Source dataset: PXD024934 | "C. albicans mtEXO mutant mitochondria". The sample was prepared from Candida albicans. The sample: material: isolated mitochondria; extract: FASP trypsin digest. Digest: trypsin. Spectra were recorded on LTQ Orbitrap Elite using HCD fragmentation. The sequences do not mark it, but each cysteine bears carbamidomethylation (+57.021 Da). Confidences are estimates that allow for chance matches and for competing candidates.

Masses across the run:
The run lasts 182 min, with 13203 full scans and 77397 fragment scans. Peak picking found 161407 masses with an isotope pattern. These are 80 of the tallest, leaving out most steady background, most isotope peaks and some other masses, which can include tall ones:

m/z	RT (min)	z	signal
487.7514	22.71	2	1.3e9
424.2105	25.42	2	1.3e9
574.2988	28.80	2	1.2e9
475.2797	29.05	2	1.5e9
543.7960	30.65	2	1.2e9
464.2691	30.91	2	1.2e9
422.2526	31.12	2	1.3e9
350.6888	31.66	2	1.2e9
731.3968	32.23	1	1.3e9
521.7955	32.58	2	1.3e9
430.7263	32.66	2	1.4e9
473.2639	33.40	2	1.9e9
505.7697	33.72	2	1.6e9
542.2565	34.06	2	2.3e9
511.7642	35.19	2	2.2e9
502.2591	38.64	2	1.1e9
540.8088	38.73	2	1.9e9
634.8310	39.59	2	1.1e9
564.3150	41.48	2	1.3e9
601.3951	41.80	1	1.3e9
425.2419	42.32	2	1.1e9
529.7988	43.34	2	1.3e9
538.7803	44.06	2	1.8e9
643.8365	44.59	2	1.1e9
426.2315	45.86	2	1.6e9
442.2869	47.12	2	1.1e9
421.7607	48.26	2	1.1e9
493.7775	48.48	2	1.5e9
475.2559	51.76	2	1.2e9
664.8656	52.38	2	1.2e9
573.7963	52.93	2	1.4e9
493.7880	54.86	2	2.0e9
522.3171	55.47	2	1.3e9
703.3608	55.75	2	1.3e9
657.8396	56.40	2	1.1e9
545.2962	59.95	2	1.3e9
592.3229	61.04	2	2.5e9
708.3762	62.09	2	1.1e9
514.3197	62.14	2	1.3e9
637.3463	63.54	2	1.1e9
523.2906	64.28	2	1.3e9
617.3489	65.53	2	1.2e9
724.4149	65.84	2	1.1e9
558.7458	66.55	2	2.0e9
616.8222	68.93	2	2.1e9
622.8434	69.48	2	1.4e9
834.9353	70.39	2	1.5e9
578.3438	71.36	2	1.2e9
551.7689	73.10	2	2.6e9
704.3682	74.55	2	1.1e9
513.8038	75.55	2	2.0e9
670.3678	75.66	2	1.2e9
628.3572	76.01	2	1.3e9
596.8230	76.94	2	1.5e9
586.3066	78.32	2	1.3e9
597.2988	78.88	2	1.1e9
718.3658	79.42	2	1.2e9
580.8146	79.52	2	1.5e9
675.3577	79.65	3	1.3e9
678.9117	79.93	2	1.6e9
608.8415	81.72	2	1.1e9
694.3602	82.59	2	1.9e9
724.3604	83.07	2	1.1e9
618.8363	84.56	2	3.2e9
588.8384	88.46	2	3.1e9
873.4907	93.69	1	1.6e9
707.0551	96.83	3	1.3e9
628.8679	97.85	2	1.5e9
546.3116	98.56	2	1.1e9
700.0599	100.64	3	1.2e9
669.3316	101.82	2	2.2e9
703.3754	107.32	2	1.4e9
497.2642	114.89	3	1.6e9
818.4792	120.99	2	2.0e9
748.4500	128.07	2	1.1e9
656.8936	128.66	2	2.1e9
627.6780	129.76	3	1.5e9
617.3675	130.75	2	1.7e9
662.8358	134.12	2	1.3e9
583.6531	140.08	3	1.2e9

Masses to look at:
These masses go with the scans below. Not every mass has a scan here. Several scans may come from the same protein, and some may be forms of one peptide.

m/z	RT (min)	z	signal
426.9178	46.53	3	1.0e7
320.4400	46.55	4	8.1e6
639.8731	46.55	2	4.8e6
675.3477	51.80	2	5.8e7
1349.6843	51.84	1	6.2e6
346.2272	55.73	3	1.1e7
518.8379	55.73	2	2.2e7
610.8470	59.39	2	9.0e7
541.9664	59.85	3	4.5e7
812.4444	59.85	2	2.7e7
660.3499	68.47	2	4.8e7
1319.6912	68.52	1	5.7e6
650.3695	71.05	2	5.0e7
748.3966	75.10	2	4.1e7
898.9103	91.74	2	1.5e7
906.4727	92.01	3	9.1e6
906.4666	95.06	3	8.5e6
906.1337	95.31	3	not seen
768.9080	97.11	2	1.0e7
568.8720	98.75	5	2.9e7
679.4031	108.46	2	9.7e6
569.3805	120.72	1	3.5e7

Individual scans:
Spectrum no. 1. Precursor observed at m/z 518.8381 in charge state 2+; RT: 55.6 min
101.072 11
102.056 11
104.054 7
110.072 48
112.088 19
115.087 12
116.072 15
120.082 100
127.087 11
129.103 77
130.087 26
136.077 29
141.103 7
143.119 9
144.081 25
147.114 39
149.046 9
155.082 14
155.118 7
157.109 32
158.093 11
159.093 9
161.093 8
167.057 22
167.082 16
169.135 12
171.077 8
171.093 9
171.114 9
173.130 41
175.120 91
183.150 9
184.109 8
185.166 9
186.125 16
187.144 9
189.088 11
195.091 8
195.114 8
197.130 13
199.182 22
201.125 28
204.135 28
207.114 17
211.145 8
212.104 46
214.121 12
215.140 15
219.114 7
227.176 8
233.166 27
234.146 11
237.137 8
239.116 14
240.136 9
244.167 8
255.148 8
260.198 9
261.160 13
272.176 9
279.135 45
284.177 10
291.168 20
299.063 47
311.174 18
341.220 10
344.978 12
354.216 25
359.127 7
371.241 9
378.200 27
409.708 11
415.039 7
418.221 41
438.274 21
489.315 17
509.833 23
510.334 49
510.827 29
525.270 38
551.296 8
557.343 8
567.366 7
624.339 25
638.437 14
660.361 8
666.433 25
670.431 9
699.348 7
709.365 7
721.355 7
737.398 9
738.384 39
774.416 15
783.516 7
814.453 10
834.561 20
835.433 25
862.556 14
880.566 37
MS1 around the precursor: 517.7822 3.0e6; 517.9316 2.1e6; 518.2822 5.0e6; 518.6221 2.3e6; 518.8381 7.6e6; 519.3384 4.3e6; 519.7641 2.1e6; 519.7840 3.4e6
Proposed sequence: RPLLSVPVR, probability 0.90
Annotation:
175.12  y1
880.57  y8
157.11  y1-H2O
354.22  y3-NH3
666.43  b6
509.83  precursor-H2O^2
834.56  a8
112.09  Imm-R-NH3
862.56  b8
638.44  a6
158.09  y1-NH3
670.43  y6
371.24  y3
557.34  y5
237.14  b2-NH3
567.37  b5
783.52  y7

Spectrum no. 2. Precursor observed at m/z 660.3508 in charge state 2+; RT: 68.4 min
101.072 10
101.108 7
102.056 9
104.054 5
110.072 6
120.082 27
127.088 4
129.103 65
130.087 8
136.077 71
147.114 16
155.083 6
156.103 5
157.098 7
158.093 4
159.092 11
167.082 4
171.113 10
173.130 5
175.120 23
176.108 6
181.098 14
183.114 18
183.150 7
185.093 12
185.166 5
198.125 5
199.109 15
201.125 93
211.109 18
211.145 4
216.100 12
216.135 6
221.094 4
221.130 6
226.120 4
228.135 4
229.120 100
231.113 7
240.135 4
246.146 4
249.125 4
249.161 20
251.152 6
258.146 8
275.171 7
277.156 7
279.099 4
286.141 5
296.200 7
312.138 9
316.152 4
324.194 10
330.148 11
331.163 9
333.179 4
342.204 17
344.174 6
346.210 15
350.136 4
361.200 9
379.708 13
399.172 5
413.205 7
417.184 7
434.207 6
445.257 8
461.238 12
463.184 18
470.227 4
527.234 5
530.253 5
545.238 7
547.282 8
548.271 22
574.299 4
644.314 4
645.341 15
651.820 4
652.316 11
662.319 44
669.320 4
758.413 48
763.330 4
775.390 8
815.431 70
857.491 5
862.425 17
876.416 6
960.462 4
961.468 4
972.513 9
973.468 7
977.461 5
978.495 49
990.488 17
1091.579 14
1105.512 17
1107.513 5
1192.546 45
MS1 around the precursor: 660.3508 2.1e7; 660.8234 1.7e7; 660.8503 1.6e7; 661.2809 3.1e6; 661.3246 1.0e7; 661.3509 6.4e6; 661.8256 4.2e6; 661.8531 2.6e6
Proposed sequence: EVIYGPLSDAQK, probability 0.99
Annotation:
229.12  b2
201.13  a2
136.08  Imm-Y
815.43  y8
129.10  y1-H2O
978.50  y9
758.41  y7
548.27  y5
249.16  int. IY-CO
211.11  b2-H2O
342.20  b3
147.11  y1
346.21  y3
1091.58  y10
379.71  y7^2
461.24  y4
101.07  Imm-Q
324.19  b3-H2O
102.06  a1
258.15  y2-NH3
130.09  y1-NH3
101.11  Imm-K
183.15  int. PL-CO
413.21  int. PLSD
275.17  y2
277.16  int. IY
155.08  int. GP
211.15  int. PL
961.47  y9-NH3
316.15  int. LSD
221.09  int. YG
127.09  int. GP-CO
Apparently also in the isolation window: KSDQSDLWWR (2+), giving y1 175.12, b2 216.14, b3 331.16, y2 361.20, y3 547.28, y5 775.39, y6 862.43, y7 990.49, y8 1105.51, y9 1192.55

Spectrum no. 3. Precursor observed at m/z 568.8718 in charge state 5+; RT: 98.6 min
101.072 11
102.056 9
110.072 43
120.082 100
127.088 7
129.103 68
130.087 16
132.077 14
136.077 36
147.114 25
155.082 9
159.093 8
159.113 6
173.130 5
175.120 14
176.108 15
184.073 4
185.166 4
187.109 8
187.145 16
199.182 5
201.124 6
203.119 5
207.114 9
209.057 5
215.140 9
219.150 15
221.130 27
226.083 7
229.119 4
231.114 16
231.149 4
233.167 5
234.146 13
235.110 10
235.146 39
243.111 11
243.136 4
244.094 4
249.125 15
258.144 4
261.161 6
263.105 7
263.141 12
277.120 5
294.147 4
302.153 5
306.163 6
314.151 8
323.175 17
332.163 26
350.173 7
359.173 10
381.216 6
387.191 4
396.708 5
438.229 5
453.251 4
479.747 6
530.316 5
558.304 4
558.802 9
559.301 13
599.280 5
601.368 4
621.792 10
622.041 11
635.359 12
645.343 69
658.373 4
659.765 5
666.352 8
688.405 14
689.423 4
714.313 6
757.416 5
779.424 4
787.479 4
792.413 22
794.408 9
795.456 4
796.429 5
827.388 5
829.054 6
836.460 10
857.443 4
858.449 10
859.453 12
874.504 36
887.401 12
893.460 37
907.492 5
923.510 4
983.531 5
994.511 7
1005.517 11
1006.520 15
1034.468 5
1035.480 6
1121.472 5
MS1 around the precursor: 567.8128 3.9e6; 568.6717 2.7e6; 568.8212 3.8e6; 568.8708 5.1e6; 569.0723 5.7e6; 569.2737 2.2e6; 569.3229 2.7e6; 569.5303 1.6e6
Proposed sequence: NQISEFRDDELEHLNTALDHDAEK via the M+1 peak, probability 0.85
Annotation:
120.08  Imm-F
129.10  y1-H2O
110.07  Imm-H
147.11  y1
130.09  y1-NH3
101.07  Imm-Q
243.11  b2
858.45  b7-H2O iso1
102.06  Imm-E
794.41  y14-H2O^2
226.08  b2-NH3
714.31  y6
599.28  y5
827.39  y7
438.23  b7^2
258.14  y2-H2O
857.44  b7-H2O

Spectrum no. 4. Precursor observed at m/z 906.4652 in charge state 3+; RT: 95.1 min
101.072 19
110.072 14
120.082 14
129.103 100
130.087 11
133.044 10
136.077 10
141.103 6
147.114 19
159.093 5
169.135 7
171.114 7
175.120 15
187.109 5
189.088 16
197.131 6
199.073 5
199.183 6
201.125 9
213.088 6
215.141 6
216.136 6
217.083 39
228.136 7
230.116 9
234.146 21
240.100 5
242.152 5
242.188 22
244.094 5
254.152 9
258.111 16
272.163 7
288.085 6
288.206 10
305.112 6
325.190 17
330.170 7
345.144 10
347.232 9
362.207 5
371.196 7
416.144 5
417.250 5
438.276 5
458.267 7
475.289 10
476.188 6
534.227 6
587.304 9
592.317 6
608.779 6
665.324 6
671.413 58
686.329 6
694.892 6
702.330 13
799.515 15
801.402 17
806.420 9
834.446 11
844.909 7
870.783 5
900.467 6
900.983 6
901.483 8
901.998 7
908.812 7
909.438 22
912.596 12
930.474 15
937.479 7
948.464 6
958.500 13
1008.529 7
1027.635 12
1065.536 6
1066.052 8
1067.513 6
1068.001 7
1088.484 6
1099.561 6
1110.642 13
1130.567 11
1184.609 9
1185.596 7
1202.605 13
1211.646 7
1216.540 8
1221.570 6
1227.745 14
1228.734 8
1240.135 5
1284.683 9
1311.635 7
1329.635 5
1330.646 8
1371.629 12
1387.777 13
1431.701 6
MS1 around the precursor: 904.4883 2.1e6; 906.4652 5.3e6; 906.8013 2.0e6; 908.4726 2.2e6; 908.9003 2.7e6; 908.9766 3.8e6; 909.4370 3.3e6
Proposed sequence: SELKEDVN[Deamidated]GDQLCSLDLKPVQLSK via the M+1 peak, probability 0.90
Annotation:
129.10  y1-H2O
671.41  y6
217.08  b2
234.15  y2
147.11  y1
101.07  Imm-Q
325.19  int. PVQ
801.40  b7
189.09  a2
799.52  y7
1227.75  y11
958.50  y17^2
702.33  b6
1387.78  y12
1027.64  y9
912.60  y8
130.09  y1-NH3
475.29  y4
133.04  Imm-C(cam)
587.30  b5
347.23  y3
1216.54  b11
901.48  y16^2 iso1
1330.65  b12 iso1
1311.64  b12-H2O
458.27  b4
330.17  b3
1185.60  b21^2
665.32  b12^2
1088.48  b10
476.19  int. CSLD
900.47  precursor-NH3^3
608.78  b11^2
900.98  y16^2
288.09  int. N[Deamidated]GD
216.14  y2-H2O
1065.54  y19^2
1329.64  b12
416.14  int. N[Deamidated]GDQ
199.07  b2-H2O
438.28  int. PVQL

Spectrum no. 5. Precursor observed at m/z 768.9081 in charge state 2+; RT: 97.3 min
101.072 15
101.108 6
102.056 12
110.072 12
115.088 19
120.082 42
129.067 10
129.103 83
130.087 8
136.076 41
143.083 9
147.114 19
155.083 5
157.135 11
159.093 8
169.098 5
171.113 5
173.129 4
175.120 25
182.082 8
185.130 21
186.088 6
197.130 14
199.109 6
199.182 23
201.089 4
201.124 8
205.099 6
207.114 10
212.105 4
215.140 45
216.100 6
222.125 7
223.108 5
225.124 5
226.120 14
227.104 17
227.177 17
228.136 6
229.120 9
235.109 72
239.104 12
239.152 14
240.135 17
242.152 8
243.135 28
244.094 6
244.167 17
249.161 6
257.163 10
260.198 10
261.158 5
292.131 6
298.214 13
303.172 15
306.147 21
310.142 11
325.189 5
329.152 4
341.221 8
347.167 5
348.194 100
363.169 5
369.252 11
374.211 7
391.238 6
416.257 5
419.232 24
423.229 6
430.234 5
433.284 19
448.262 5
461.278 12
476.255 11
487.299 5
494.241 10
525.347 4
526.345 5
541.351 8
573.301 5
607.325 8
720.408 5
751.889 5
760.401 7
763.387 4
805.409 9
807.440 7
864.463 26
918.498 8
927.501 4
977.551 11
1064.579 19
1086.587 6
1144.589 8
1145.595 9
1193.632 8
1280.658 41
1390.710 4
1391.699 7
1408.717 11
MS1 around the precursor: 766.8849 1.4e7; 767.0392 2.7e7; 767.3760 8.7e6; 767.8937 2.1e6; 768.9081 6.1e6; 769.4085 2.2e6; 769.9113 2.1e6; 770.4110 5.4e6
Proposed sequence: KQSESLGSIIFGDR, probability 0.99
Annotation:
120.08  Imm-F
1280.66  y12
864.46  y8
175.12  y1
1064.58  y10
240.14  b2-NH3
101.07  Imm-Q
239.15  b2-H2O
461.28  int. SIIF
102.06  Imm-E
1408.72  y13
977.55  y9
257.16  b2
494.24  y4
1193.63  y11
607.33  y5
760.40  precursor-NH3^2
1391.70  y13-NH3
807.44  y7
101.11  a1
347.17  y3
720.41  y6
1390.71  y13-H2O

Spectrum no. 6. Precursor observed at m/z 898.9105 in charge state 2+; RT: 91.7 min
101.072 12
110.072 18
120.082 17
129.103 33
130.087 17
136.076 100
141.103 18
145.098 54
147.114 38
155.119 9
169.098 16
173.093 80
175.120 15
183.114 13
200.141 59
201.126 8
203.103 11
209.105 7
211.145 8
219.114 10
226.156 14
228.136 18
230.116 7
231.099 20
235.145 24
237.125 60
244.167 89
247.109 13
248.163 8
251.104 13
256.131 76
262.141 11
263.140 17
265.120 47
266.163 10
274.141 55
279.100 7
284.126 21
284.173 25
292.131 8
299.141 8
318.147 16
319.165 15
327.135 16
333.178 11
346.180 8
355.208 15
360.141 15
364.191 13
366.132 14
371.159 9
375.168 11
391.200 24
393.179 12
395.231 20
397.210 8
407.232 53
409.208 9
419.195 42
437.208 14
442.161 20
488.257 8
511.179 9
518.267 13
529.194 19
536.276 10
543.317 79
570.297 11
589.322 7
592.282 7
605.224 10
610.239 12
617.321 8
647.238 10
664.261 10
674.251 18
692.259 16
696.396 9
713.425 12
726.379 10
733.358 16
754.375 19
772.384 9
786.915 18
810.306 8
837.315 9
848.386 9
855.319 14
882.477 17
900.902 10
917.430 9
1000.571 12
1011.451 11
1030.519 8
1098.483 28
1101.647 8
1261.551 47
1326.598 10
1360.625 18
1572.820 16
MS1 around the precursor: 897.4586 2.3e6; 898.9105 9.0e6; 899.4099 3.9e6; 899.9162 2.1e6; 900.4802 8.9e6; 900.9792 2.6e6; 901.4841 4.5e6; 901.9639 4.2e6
Proposed sequence: TATYVYSYDYYYPK, probability 0.99
Annotation:
136.08  Imm-Y
244.17  y2
173.09  b2
256.13  b3-H2O
274.14  b3
145.10  a2
407.23  y3
1261.55  y9
419.20  b4-H2O
147.11  y1
129.10  y1-H2O
1098.48  y8
442.16  int. YDY
529.19  int. YSYD
1360.63  y10
130.09  y1-NH3
733.36  y5
437.21  b4
366.13  int. SYD
226.16  y2-H2O
518.27  b5-H2O
364.19  int. TYV
570.30  y4
1011.45  y7
605.22  int. YDYY
536.28  b5
409.21  a4
848.39  y6
346.18  int. TYV-H2O

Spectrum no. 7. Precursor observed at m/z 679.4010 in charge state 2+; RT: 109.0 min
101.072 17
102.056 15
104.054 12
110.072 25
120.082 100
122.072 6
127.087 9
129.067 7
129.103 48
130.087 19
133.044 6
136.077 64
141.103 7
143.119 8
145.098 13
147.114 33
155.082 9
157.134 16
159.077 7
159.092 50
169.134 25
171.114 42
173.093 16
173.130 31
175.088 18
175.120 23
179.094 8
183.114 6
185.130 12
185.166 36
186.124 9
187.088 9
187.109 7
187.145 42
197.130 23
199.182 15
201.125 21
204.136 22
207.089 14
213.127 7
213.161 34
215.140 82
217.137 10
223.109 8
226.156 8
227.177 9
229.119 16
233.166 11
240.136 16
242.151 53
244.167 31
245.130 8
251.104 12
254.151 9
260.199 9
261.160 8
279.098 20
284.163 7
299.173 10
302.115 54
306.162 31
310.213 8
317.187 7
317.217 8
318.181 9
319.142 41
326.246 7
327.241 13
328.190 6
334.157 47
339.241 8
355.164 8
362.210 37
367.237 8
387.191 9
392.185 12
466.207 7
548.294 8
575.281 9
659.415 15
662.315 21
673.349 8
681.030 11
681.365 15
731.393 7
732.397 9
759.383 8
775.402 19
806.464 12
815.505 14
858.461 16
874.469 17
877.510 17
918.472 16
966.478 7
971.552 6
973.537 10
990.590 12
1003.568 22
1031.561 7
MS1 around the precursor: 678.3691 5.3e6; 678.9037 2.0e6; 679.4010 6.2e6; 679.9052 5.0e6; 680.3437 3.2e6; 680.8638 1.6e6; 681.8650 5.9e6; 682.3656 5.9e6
Proposed sequence: LGAIGMGVGTALIGK, probability 0.90
Annotation:
242.15  b3
129.10  y1-H2O
171.11  b2
147.11  y1
204.14  y2
1003.57  y11
130.09  y1-NH3
659.42  y7
815.51  y9
104.05  Imm-M
186.12  y2-H2O
143.12  a2
317.22  y3
187.11  y2-NH3

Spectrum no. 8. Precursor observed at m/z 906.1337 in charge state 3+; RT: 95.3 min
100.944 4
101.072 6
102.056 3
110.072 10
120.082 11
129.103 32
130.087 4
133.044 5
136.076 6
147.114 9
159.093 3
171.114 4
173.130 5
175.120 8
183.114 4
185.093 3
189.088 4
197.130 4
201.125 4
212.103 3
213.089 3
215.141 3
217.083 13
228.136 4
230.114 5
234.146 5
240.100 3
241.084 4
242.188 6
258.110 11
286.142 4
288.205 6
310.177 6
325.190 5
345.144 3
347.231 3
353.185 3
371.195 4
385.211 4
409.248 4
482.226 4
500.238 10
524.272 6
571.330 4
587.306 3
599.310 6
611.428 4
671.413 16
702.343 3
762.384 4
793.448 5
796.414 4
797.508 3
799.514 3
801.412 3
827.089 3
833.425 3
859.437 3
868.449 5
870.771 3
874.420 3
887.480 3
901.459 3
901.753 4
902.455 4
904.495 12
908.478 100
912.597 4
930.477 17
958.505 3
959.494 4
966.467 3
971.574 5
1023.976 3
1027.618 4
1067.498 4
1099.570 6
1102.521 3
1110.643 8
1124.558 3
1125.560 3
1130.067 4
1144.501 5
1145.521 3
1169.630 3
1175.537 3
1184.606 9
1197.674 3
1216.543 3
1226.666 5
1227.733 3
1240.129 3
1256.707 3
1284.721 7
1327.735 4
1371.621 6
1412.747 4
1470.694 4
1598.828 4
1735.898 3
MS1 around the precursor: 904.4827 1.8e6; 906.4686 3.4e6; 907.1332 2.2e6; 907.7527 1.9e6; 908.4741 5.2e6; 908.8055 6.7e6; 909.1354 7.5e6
Proposed sequence: SELKEDVN[Deamidated]GDQLCSLDLKPVQLSK, probability 0.80 or SELKEDVNGDQ[Deamidated]LCSLDLKPVQLSK, probability 0.10
Annotation for the first candidate:
129.10  y1-H2O
671.41  y6
217.08  b2
147.11  y1
101.07  Imm-Q
234.15  y2
133.04  Imm-C(cam)
189.09  a2
1027.62  y9
1130.07  y20^2
912.60  y8
796.41  y21^3
130.09  y1-NH3
958.51  y17^2
1227.73  y11
801.41  b7
587.31  b5
1216.54  b11
799.51  y7
702.34  b6
102.06  Imm-E
347.23  y3

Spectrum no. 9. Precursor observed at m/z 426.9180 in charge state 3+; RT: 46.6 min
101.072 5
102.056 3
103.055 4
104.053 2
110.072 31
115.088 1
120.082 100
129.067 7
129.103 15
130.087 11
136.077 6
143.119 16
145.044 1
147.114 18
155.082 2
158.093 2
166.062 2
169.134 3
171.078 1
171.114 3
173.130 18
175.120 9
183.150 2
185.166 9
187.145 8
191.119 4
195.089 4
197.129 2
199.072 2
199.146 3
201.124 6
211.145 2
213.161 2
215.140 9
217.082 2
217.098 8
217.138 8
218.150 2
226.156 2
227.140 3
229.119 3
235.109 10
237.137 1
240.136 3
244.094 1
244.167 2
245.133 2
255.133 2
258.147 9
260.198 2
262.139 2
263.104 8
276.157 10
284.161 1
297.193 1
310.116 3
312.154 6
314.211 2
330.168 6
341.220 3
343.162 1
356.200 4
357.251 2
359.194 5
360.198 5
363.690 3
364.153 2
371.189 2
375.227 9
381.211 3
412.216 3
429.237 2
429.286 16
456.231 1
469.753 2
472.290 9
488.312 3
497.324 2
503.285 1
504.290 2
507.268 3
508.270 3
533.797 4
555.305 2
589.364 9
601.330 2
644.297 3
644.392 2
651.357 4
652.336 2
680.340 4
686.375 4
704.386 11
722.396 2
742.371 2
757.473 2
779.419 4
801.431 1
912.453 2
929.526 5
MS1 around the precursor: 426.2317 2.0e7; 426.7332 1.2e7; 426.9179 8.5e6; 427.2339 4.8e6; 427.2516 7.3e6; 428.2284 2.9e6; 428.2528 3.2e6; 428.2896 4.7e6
Proposed sequence: LVHGDIFRPPK, probability 0.99
Annotation:
120.08  Imm-F
110.07  Imm-H
147.11  y1
129.10  y1-H2O
130.09  y1-NH3
185.17  a2
929.53  y8
533.80  y9^2
356.20  y9^3
171.11  y3^2
341.22  y3
227.14  y2-NH3
310.12  int. HGD
644.39  y5
244.17  y2
213.16  b2
757.47  y6
497.32  y4
226.16  y2-H2O
Apparently also in the isolation window: FDTLVEK (2+), giving b2 263.10, y2 276.16, b3 364.15, y3 375.23, y4 488.31, y6 704.39

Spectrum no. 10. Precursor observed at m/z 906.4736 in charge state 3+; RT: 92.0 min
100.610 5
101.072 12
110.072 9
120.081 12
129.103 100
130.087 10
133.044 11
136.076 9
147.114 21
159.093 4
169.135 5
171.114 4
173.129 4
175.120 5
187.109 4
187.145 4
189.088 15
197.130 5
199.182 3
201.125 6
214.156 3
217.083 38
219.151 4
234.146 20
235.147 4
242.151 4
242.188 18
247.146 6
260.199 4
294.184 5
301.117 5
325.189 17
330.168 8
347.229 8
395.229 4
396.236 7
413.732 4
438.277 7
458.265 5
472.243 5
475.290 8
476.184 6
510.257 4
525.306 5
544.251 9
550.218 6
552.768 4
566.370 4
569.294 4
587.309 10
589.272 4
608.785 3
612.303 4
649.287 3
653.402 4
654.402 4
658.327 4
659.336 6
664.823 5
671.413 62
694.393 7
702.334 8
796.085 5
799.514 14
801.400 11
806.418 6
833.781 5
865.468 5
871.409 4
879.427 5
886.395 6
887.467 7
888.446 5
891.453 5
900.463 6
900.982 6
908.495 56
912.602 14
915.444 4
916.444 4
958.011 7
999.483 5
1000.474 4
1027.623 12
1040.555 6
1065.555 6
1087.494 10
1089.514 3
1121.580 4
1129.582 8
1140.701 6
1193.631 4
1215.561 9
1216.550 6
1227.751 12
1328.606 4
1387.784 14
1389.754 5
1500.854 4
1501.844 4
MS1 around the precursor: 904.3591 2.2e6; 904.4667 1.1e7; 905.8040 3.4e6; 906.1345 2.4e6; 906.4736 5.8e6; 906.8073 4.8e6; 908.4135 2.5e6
Proposed sequence: SELKEDVNGDQLCSLDLKPVQLSK via the M+2 peak, probability 0.99
Annotation:
129.10  y1-H2O
671.41  y6
217.08  b2
147.11  y1
234.15  y2
242.19  int. LK
325.19  int. PVQ
189.09  a2
799.51  y7
912.60  y8
1387.78  y12
1227.75  y11
1027.62  y9
101.07  Imm-Q
133.04  Imm-C(cam)
801.40  b7
1087.49  b10
130.09  y1-NH3
587.31  b5
1215.56  b11
544.25  b10^2
347.23  y3
330.17  b3
475.29  y4
702.33  b6
1129.58  y20^2
694.39  y12^2
958.01  y17^2
438.28  int. PVQL
476.18  int. CSLD
1140.70  y10
900.98  y16^2
201.13  int. SL
458.27  b4
833.78  y22^3
472.24  int. KEDV
301.12  int. GDQ
169.14  int. PV-CO
796.09  y21^3
197.13  int. PV
525.31  int. PVQLS
664.82  b12^2
242.15  int. QL
916.44  b8 iso1
569.29  b5-H2O
1193.63  y21^2
1500.85  y13
915.44  b8
654.40  y6-H2O iso1
173.13  int. SL-CO
653.40  y6-H2O
214.16  int. QL-CO

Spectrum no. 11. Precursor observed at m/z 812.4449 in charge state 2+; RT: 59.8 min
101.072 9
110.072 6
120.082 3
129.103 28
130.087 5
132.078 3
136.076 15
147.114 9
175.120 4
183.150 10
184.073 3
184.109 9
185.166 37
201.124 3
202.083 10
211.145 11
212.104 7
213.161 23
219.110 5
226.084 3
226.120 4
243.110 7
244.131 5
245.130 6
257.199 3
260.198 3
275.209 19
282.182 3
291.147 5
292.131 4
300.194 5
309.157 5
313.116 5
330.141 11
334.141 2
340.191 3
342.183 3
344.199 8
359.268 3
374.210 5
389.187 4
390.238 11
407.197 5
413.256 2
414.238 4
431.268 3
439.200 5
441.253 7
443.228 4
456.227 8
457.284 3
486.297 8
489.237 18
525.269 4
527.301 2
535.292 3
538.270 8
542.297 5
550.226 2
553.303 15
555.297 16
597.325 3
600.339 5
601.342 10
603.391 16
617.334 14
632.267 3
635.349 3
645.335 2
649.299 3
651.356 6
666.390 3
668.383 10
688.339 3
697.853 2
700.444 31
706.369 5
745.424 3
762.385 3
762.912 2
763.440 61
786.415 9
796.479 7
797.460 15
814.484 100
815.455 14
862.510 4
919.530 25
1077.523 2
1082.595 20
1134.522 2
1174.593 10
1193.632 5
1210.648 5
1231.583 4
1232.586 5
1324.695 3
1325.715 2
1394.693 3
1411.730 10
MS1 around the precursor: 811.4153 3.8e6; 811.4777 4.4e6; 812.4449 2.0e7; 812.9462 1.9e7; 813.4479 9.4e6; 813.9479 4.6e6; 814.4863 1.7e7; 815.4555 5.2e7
Proposed sequence: VLSNQYGVPIYDKK, probability 0.99
Annotation:
763.44  y6
185.17  a2
129.10  y1-H2O
919.53  y8
213.16  b2
1082.60  y9
275.21  y2
489.24  int. PIYD
553.30  y4
136.08  Imm-Y
617.33  int. PIYDK
330.14  int. SNQ
390.24  y3
1411.73  y12
147.11  y1
101.07  Imm-Q
1193.63  y10-NH3
706.37  y12^2
130.09  y1-NH3
300.19  b3
407.20  int. YDK
542.30  b5
1210.65  y10
374.21  int. PIY
862.51  y7
414.24  b4
443.23  int. LSNQ
525.27  b5-NH3
1324.70  y11
282.18  b3-H2O
745.42  y6-H2O
688.34  b6-NH3
257.20  y2-H2O
535.29  y4-H2O
762.39  b7
666.39  y5
1394.69  y12-NH3
697.85  y12-NH3^2
762.91  y13^2

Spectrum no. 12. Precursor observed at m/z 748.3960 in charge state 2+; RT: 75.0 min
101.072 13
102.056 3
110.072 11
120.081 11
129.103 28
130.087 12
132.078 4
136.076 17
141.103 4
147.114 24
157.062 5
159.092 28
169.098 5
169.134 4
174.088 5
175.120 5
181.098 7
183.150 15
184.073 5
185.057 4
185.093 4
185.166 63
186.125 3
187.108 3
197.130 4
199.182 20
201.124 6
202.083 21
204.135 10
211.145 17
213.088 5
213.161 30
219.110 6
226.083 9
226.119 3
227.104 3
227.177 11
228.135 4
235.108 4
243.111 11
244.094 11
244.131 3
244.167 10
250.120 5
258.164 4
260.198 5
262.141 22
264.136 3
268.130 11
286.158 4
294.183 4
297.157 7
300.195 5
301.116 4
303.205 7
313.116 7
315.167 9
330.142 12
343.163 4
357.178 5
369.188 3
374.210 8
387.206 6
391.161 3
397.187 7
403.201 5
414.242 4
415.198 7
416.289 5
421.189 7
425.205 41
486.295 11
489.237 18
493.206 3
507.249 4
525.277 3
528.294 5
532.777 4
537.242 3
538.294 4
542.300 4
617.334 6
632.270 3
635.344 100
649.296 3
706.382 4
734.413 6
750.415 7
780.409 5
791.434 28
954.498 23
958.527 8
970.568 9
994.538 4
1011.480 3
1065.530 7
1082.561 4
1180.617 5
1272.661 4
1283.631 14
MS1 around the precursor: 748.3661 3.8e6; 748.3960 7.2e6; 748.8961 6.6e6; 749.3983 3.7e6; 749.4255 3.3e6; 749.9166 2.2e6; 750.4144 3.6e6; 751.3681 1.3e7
Compared with scan 11, the neutral mass is about 128.10 Da lighter. Recurring here: that scan's b2, b3, b4, b5 and y1. Moved by the same mass: scan 11's y3 to 262.14 (y2 here), y4 to 425.21 (y3 here), y5 to 538.29 (y4 here), y6 to 635.34 (y5 here), y7 to 734.41 (y6 here).
Proposed sequence: VLSNQYGVPIYDK, probability 0.99
Annotation:
635.34  y5
185.17  a2
425.21  y3
213.16  b2
791.43  y7
129.10  y1-H2O
147.11  y1
954.50  y8
262.14  y2
202.08  int. SN
489.24  int. PIYD
136.08  Imm-Y
211.15  int. PI
183.15  int. PI-CO
1283.63  y11
101.07  Imm-Q
330.14  int. SNQ
130.09  y1-NH3
243.11  int. NQ
315.17  int. LSN
374.21  int. PIY
297.16  int. LSN-H2O
1065.53  y9-NH3
617.33  y5-H2O
734.41  y6
201.12  int. LS
300.20  b3
174.09  int. SN-CO
184.07  int. SN-H2O
169.13  int. VP-CO
538.29  y4
542.30  b5
197.13  int. VP
1082.56  y9
414.24  b4
532.78  y9-H2O^2
244.13  y2-H2O
493.21  int. SNQY

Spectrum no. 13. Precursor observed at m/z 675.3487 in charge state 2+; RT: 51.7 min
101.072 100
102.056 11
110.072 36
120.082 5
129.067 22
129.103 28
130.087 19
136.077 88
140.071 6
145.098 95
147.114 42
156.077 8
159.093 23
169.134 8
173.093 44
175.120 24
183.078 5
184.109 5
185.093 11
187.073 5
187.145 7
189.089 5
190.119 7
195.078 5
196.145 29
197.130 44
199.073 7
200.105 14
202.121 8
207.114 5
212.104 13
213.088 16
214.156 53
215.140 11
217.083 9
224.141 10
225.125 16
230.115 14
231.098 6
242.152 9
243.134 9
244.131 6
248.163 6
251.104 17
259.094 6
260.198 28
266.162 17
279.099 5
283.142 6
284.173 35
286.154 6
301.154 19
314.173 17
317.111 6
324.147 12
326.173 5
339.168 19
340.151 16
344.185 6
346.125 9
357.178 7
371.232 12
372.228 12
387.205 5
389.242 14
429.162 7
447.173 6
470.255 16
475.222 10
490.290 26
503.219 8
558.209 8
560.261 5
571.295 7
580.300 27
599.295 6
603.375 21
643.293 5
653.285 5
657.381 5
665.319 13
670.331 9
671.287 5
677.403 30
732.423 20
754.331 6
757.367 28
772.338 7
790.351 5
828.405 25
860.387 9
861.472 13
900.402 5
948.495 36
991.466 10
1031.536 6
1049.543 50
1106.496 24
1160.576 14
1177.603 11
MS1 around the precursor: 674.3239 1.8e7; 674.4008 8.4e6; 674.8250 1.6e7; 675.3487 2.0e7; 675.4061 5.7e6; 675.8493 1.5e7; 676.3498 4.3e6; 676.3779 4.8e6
Proposed sequence: TAQTSEELTELK, probability 0.99
Annotation:
101.07  Imm-Q
145.10  a2
1049.54  y9
173.09  b2
147.11  y1
948.50  y8
260.20  y2
129.10  y1-H2O
580.30  y10-H2O^2
490.29  y4
603.38  y5
732.42  y6
301.15  b3
130.09  y1-NH3
389.24  y3
1160.58  y10-NH3
371.23  y3-H2O
102.06  Imm-E
1177.60  y10
346.13  int. SEE
344.19  int. ELT
447.17  int. TSEE
283.14  b3-H2O
1031.54  y9-H2O
326.17  int. ELT-H2O
Apparently also in the isolation window: QIDYASAEWHK (2+), giving b2 242.15, y2 284.17, b3 357.18, y3 470.26, y4 599.30, y5 670.33, y6 757.37, y7 828.41, y8 991.47, y9 1106.50

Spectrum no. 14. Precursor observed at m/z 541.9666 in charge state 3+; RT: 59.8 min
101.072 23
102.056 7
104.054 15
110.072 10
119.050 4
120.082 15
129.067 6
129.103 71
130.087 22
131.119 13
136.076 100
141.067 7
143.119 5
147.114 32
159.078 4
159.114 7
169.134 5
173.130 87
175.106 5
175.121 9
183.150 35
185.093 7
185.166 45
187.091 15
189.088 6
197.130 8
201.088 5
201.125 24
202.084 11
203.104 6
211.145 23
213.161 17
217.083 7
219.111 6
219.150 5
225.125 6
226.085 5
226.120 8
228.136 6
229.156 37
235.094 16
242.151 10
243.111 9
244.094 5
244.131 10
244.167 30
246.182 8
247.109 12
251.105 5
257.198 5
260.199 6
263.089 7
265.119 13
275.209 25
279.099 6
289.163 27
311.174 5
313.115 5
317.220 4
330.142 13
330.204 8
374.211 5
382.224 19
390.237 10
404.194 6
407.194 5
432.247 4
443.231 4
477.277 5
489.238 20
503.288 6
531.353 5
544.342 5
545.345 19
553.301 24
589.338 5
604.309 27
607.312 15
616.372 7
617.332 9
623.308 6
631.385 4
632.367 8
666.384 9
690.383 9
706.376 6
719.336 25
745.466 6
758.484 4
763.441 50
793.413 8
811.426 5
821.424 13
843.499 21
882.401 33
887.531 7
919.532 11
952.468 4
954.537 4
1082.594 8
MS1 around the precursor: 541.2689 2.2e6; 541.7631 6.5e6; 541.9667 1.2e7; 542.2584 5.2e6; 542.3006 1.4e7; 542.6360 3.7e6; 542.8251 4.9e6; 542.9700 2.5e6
Same neutral mass as scan 11, at another charge and at about the same time. Shared peaks include scan 11's y1, y2, y3, y4, y5, y6, y8 and y9.
Proposed sequence: VLSNQYGVPIYDKK, probability 0.99
Annotation:
136.08  Imm-Y
129.10  y1-H2O
763.44  y6
185.17  a2
147.11  y1
275.21  y2
553.30  y4
101.07  Imm-Q
130.09  y1-NH3
489.24  int. PIYD
382.22  y6^2
213.16  b2
330.14  int. SNQ
919.53  y8
390.24  y3
617.33  int. PIYDK
666.38  y5
1082.59  y9
407.19  int. YDK
374.21  int. PIY
257.20  y2-H2O
443.23  int. LSNQ
Apparently also in the isolation window: SLYDSLDNR (2+), giving y1 175.12, b2 201.13, y2 289.16, y3 404.19, y5 604.31, y6 719.34, y7 882.40

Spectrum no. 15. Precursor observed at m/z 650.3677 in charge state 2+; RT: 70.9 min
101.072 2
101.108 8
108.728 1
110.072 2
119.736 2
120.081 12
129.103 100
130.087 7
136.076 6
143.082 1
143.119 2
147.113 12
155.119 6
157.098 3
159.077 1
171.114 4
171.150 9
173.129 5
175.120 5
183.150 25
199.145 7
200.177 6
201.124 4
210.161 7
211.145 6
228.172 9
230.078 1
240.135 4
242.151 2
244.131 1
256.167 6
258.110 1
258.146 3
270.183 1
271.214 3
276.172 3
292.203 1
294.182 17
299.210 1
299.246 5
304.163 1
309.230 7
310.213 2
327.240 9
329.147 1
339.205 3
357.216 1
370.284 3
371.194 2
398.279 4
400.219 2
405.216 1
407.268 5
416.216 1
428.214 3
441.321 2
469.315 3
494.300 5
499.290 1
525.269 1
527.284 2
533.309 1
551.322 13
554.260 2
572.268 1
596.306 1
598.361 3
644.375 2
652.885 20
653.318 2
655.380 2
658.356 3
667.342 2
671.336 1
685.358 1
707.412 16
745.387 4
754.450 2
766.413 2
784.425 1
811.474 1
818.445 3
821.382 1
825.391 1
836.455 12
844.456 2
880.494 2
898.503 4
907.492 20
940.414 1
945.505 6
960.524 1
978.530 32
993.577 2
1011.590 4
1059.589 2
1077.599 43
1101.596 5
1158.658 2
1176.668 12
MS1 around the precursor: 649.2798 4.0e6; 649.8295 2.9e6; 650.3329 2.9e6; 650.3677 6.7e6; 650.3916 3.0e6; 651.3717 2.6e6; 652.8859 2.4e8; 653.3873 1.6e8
Proposed sequence: VVGVTVSPASLDR, probability 0.80
Annotation:
171.15  a2
228.17  a3
199.15  b2
945.51  y9
256.17  b3
175.12  y1
1101.60  y11
745.39  y7
658.36  y6
844.46  y8

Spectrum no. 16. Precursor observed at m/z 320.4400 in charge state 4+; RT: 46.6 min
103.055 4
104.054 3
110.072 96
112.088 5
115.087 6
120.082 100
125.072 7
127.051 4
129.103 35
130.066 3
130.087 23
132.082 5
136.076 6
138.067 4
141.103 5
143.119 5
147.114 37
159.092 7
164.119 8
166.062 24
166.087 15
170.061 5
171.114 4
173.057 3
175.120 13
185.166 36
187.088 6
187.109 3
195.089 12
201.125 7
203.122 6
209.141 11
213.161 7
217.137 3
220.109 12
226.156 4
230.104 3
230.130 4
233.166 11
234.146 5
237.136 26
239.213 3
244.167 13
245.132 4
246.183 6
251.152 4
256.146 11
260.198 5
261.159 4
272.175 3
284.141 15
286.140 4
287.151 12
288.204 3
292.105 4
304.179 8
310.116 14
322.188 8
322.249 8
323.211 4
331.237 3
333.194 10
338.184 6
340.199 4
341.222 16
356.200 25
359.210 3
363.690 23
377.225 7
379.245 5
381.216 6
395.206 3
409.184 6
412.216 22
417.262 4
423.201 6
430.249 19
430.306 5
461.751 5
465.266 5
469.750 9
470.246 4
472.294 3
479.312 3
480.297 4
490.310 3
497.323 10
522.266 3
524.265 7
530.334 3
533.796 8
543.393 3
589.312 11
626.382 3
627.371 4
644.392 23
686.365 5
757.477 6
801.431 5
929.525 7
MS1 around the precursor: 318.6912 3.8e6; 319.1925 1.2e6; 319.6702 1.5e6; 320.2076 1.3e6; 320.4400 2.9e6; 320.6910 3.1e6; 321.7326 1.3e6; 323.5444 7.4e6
Same neutral mass as scan 9, at another charge and at about the same time. Recurring here: that scan's y3, y3^2, y4, y5, y6, y8, y9^2 and y9^3.
Proposed sequence: LVHGDIFRPPK, probability 0.99
Annotation:
120.08  Imm-F
110.07  Imm-H
147.11  y1
185.17  a2
129.10  y1-H2O
237.14  int. VH
356.20  y9^3
644.39  y5
130.09  y1-NH3
341.22  y3
310.12  int. HGD
244.17  y2
195.09  int. HG
233.17  int. IF-CO
209.14  int. VH-CO
497.32  y4
304.18  int. FR
533.80  y9^2
929.53  y8
213.16  b2
409.18  int. VHGD
757.48  y6
423.20  int. HGDI
465.27  y8^2
112.09  Imm-R-NH3
379.25  y6^2
480.30  y4-NH3
417.26  int. IFR
323.21  y3-H2O
226.16  y2-H2O
286.14  int. GDI
627.37  y5-NH3
171.11  y3^2
261.16  int. IF
522.27  b5
479.31  y4-H2O
173.06  int. GD

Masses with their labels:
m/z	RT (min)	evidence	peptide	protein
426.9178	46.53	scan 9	LVHGDIFRPPK	EMP70
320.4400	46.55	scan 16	LVHGDIFRPPK	EMP70
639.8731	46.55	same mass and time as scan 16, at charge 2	LVHGDIFRPPK	EMP70
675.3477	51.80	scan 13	TAQTSEELTELK	COQ7
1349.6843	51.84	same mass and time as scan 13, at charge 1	TAQTSEELTELK	COQ7
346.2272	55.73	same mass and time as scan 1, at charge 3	RPLLSVPVR	EMP70
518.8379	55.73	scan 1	RPLLSVPVR	EMP70
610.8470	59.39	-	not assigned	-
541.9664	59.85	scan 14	VLSNQYGVPIYDKK	COQ7
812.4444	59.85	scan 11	VLSNQYGVPIYDKK	COQ7
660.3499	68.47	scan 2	EVIYGPLSDAQK	COQ7
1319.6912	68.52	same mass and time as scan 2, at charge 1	EVIYGPLSDAQK	COQ7
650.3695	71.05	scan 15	VVGVTVSPASLDR (uncertain)	EMP70, if the peptide is right
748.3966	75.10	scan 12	VLSNQYGVPIYDK	COQ7
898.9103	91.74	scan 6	TATYVYSYDYYYPK	EMP70
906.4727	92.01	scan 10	SELKEDVNGDQLCSLDLKPVQLSK via the M+2 peak	EMP70
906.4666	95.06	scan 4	SELKEDVN[Deamidated]GDQLCSLDLKPVQLSK via the M+1 peak	EMP70
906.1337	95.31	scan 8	SELKEDVN[Deamidated]GDQLCSLDLKPVQLSK (site uncertain)	EMP70
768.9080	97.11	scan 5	KQSESLGSIIFGDR	EMP70
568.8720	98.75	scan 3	NQISEFRDDELEHLNTALDHDAEK via the M+1 peak	COQ7
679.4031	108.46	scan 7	LGAIGMGVGTALIGK	COQ7
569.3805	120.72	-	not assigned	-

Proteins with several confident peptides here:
- Scans 1, 4, 5, 6, 8, 9, 10 and 16: 5 peptides of Transmembrane 9 superfamily member (EMP70, Q5AF62). These scans cover residues 55-68, 80-93, 208-231, 318-328 and 463-471 of its 630 residues. Scan 15 may belong here too.
- Scans 2, 3, 7, 11, 12, 13 and 14: 6 peptides of 5-demethoxyubiquinone hydroxylase, mitochondrial (COQ7, A0A1D8PN46). These scans cover residues 38-49, 122-136, 160-173 and 186-221 of its 246 residues.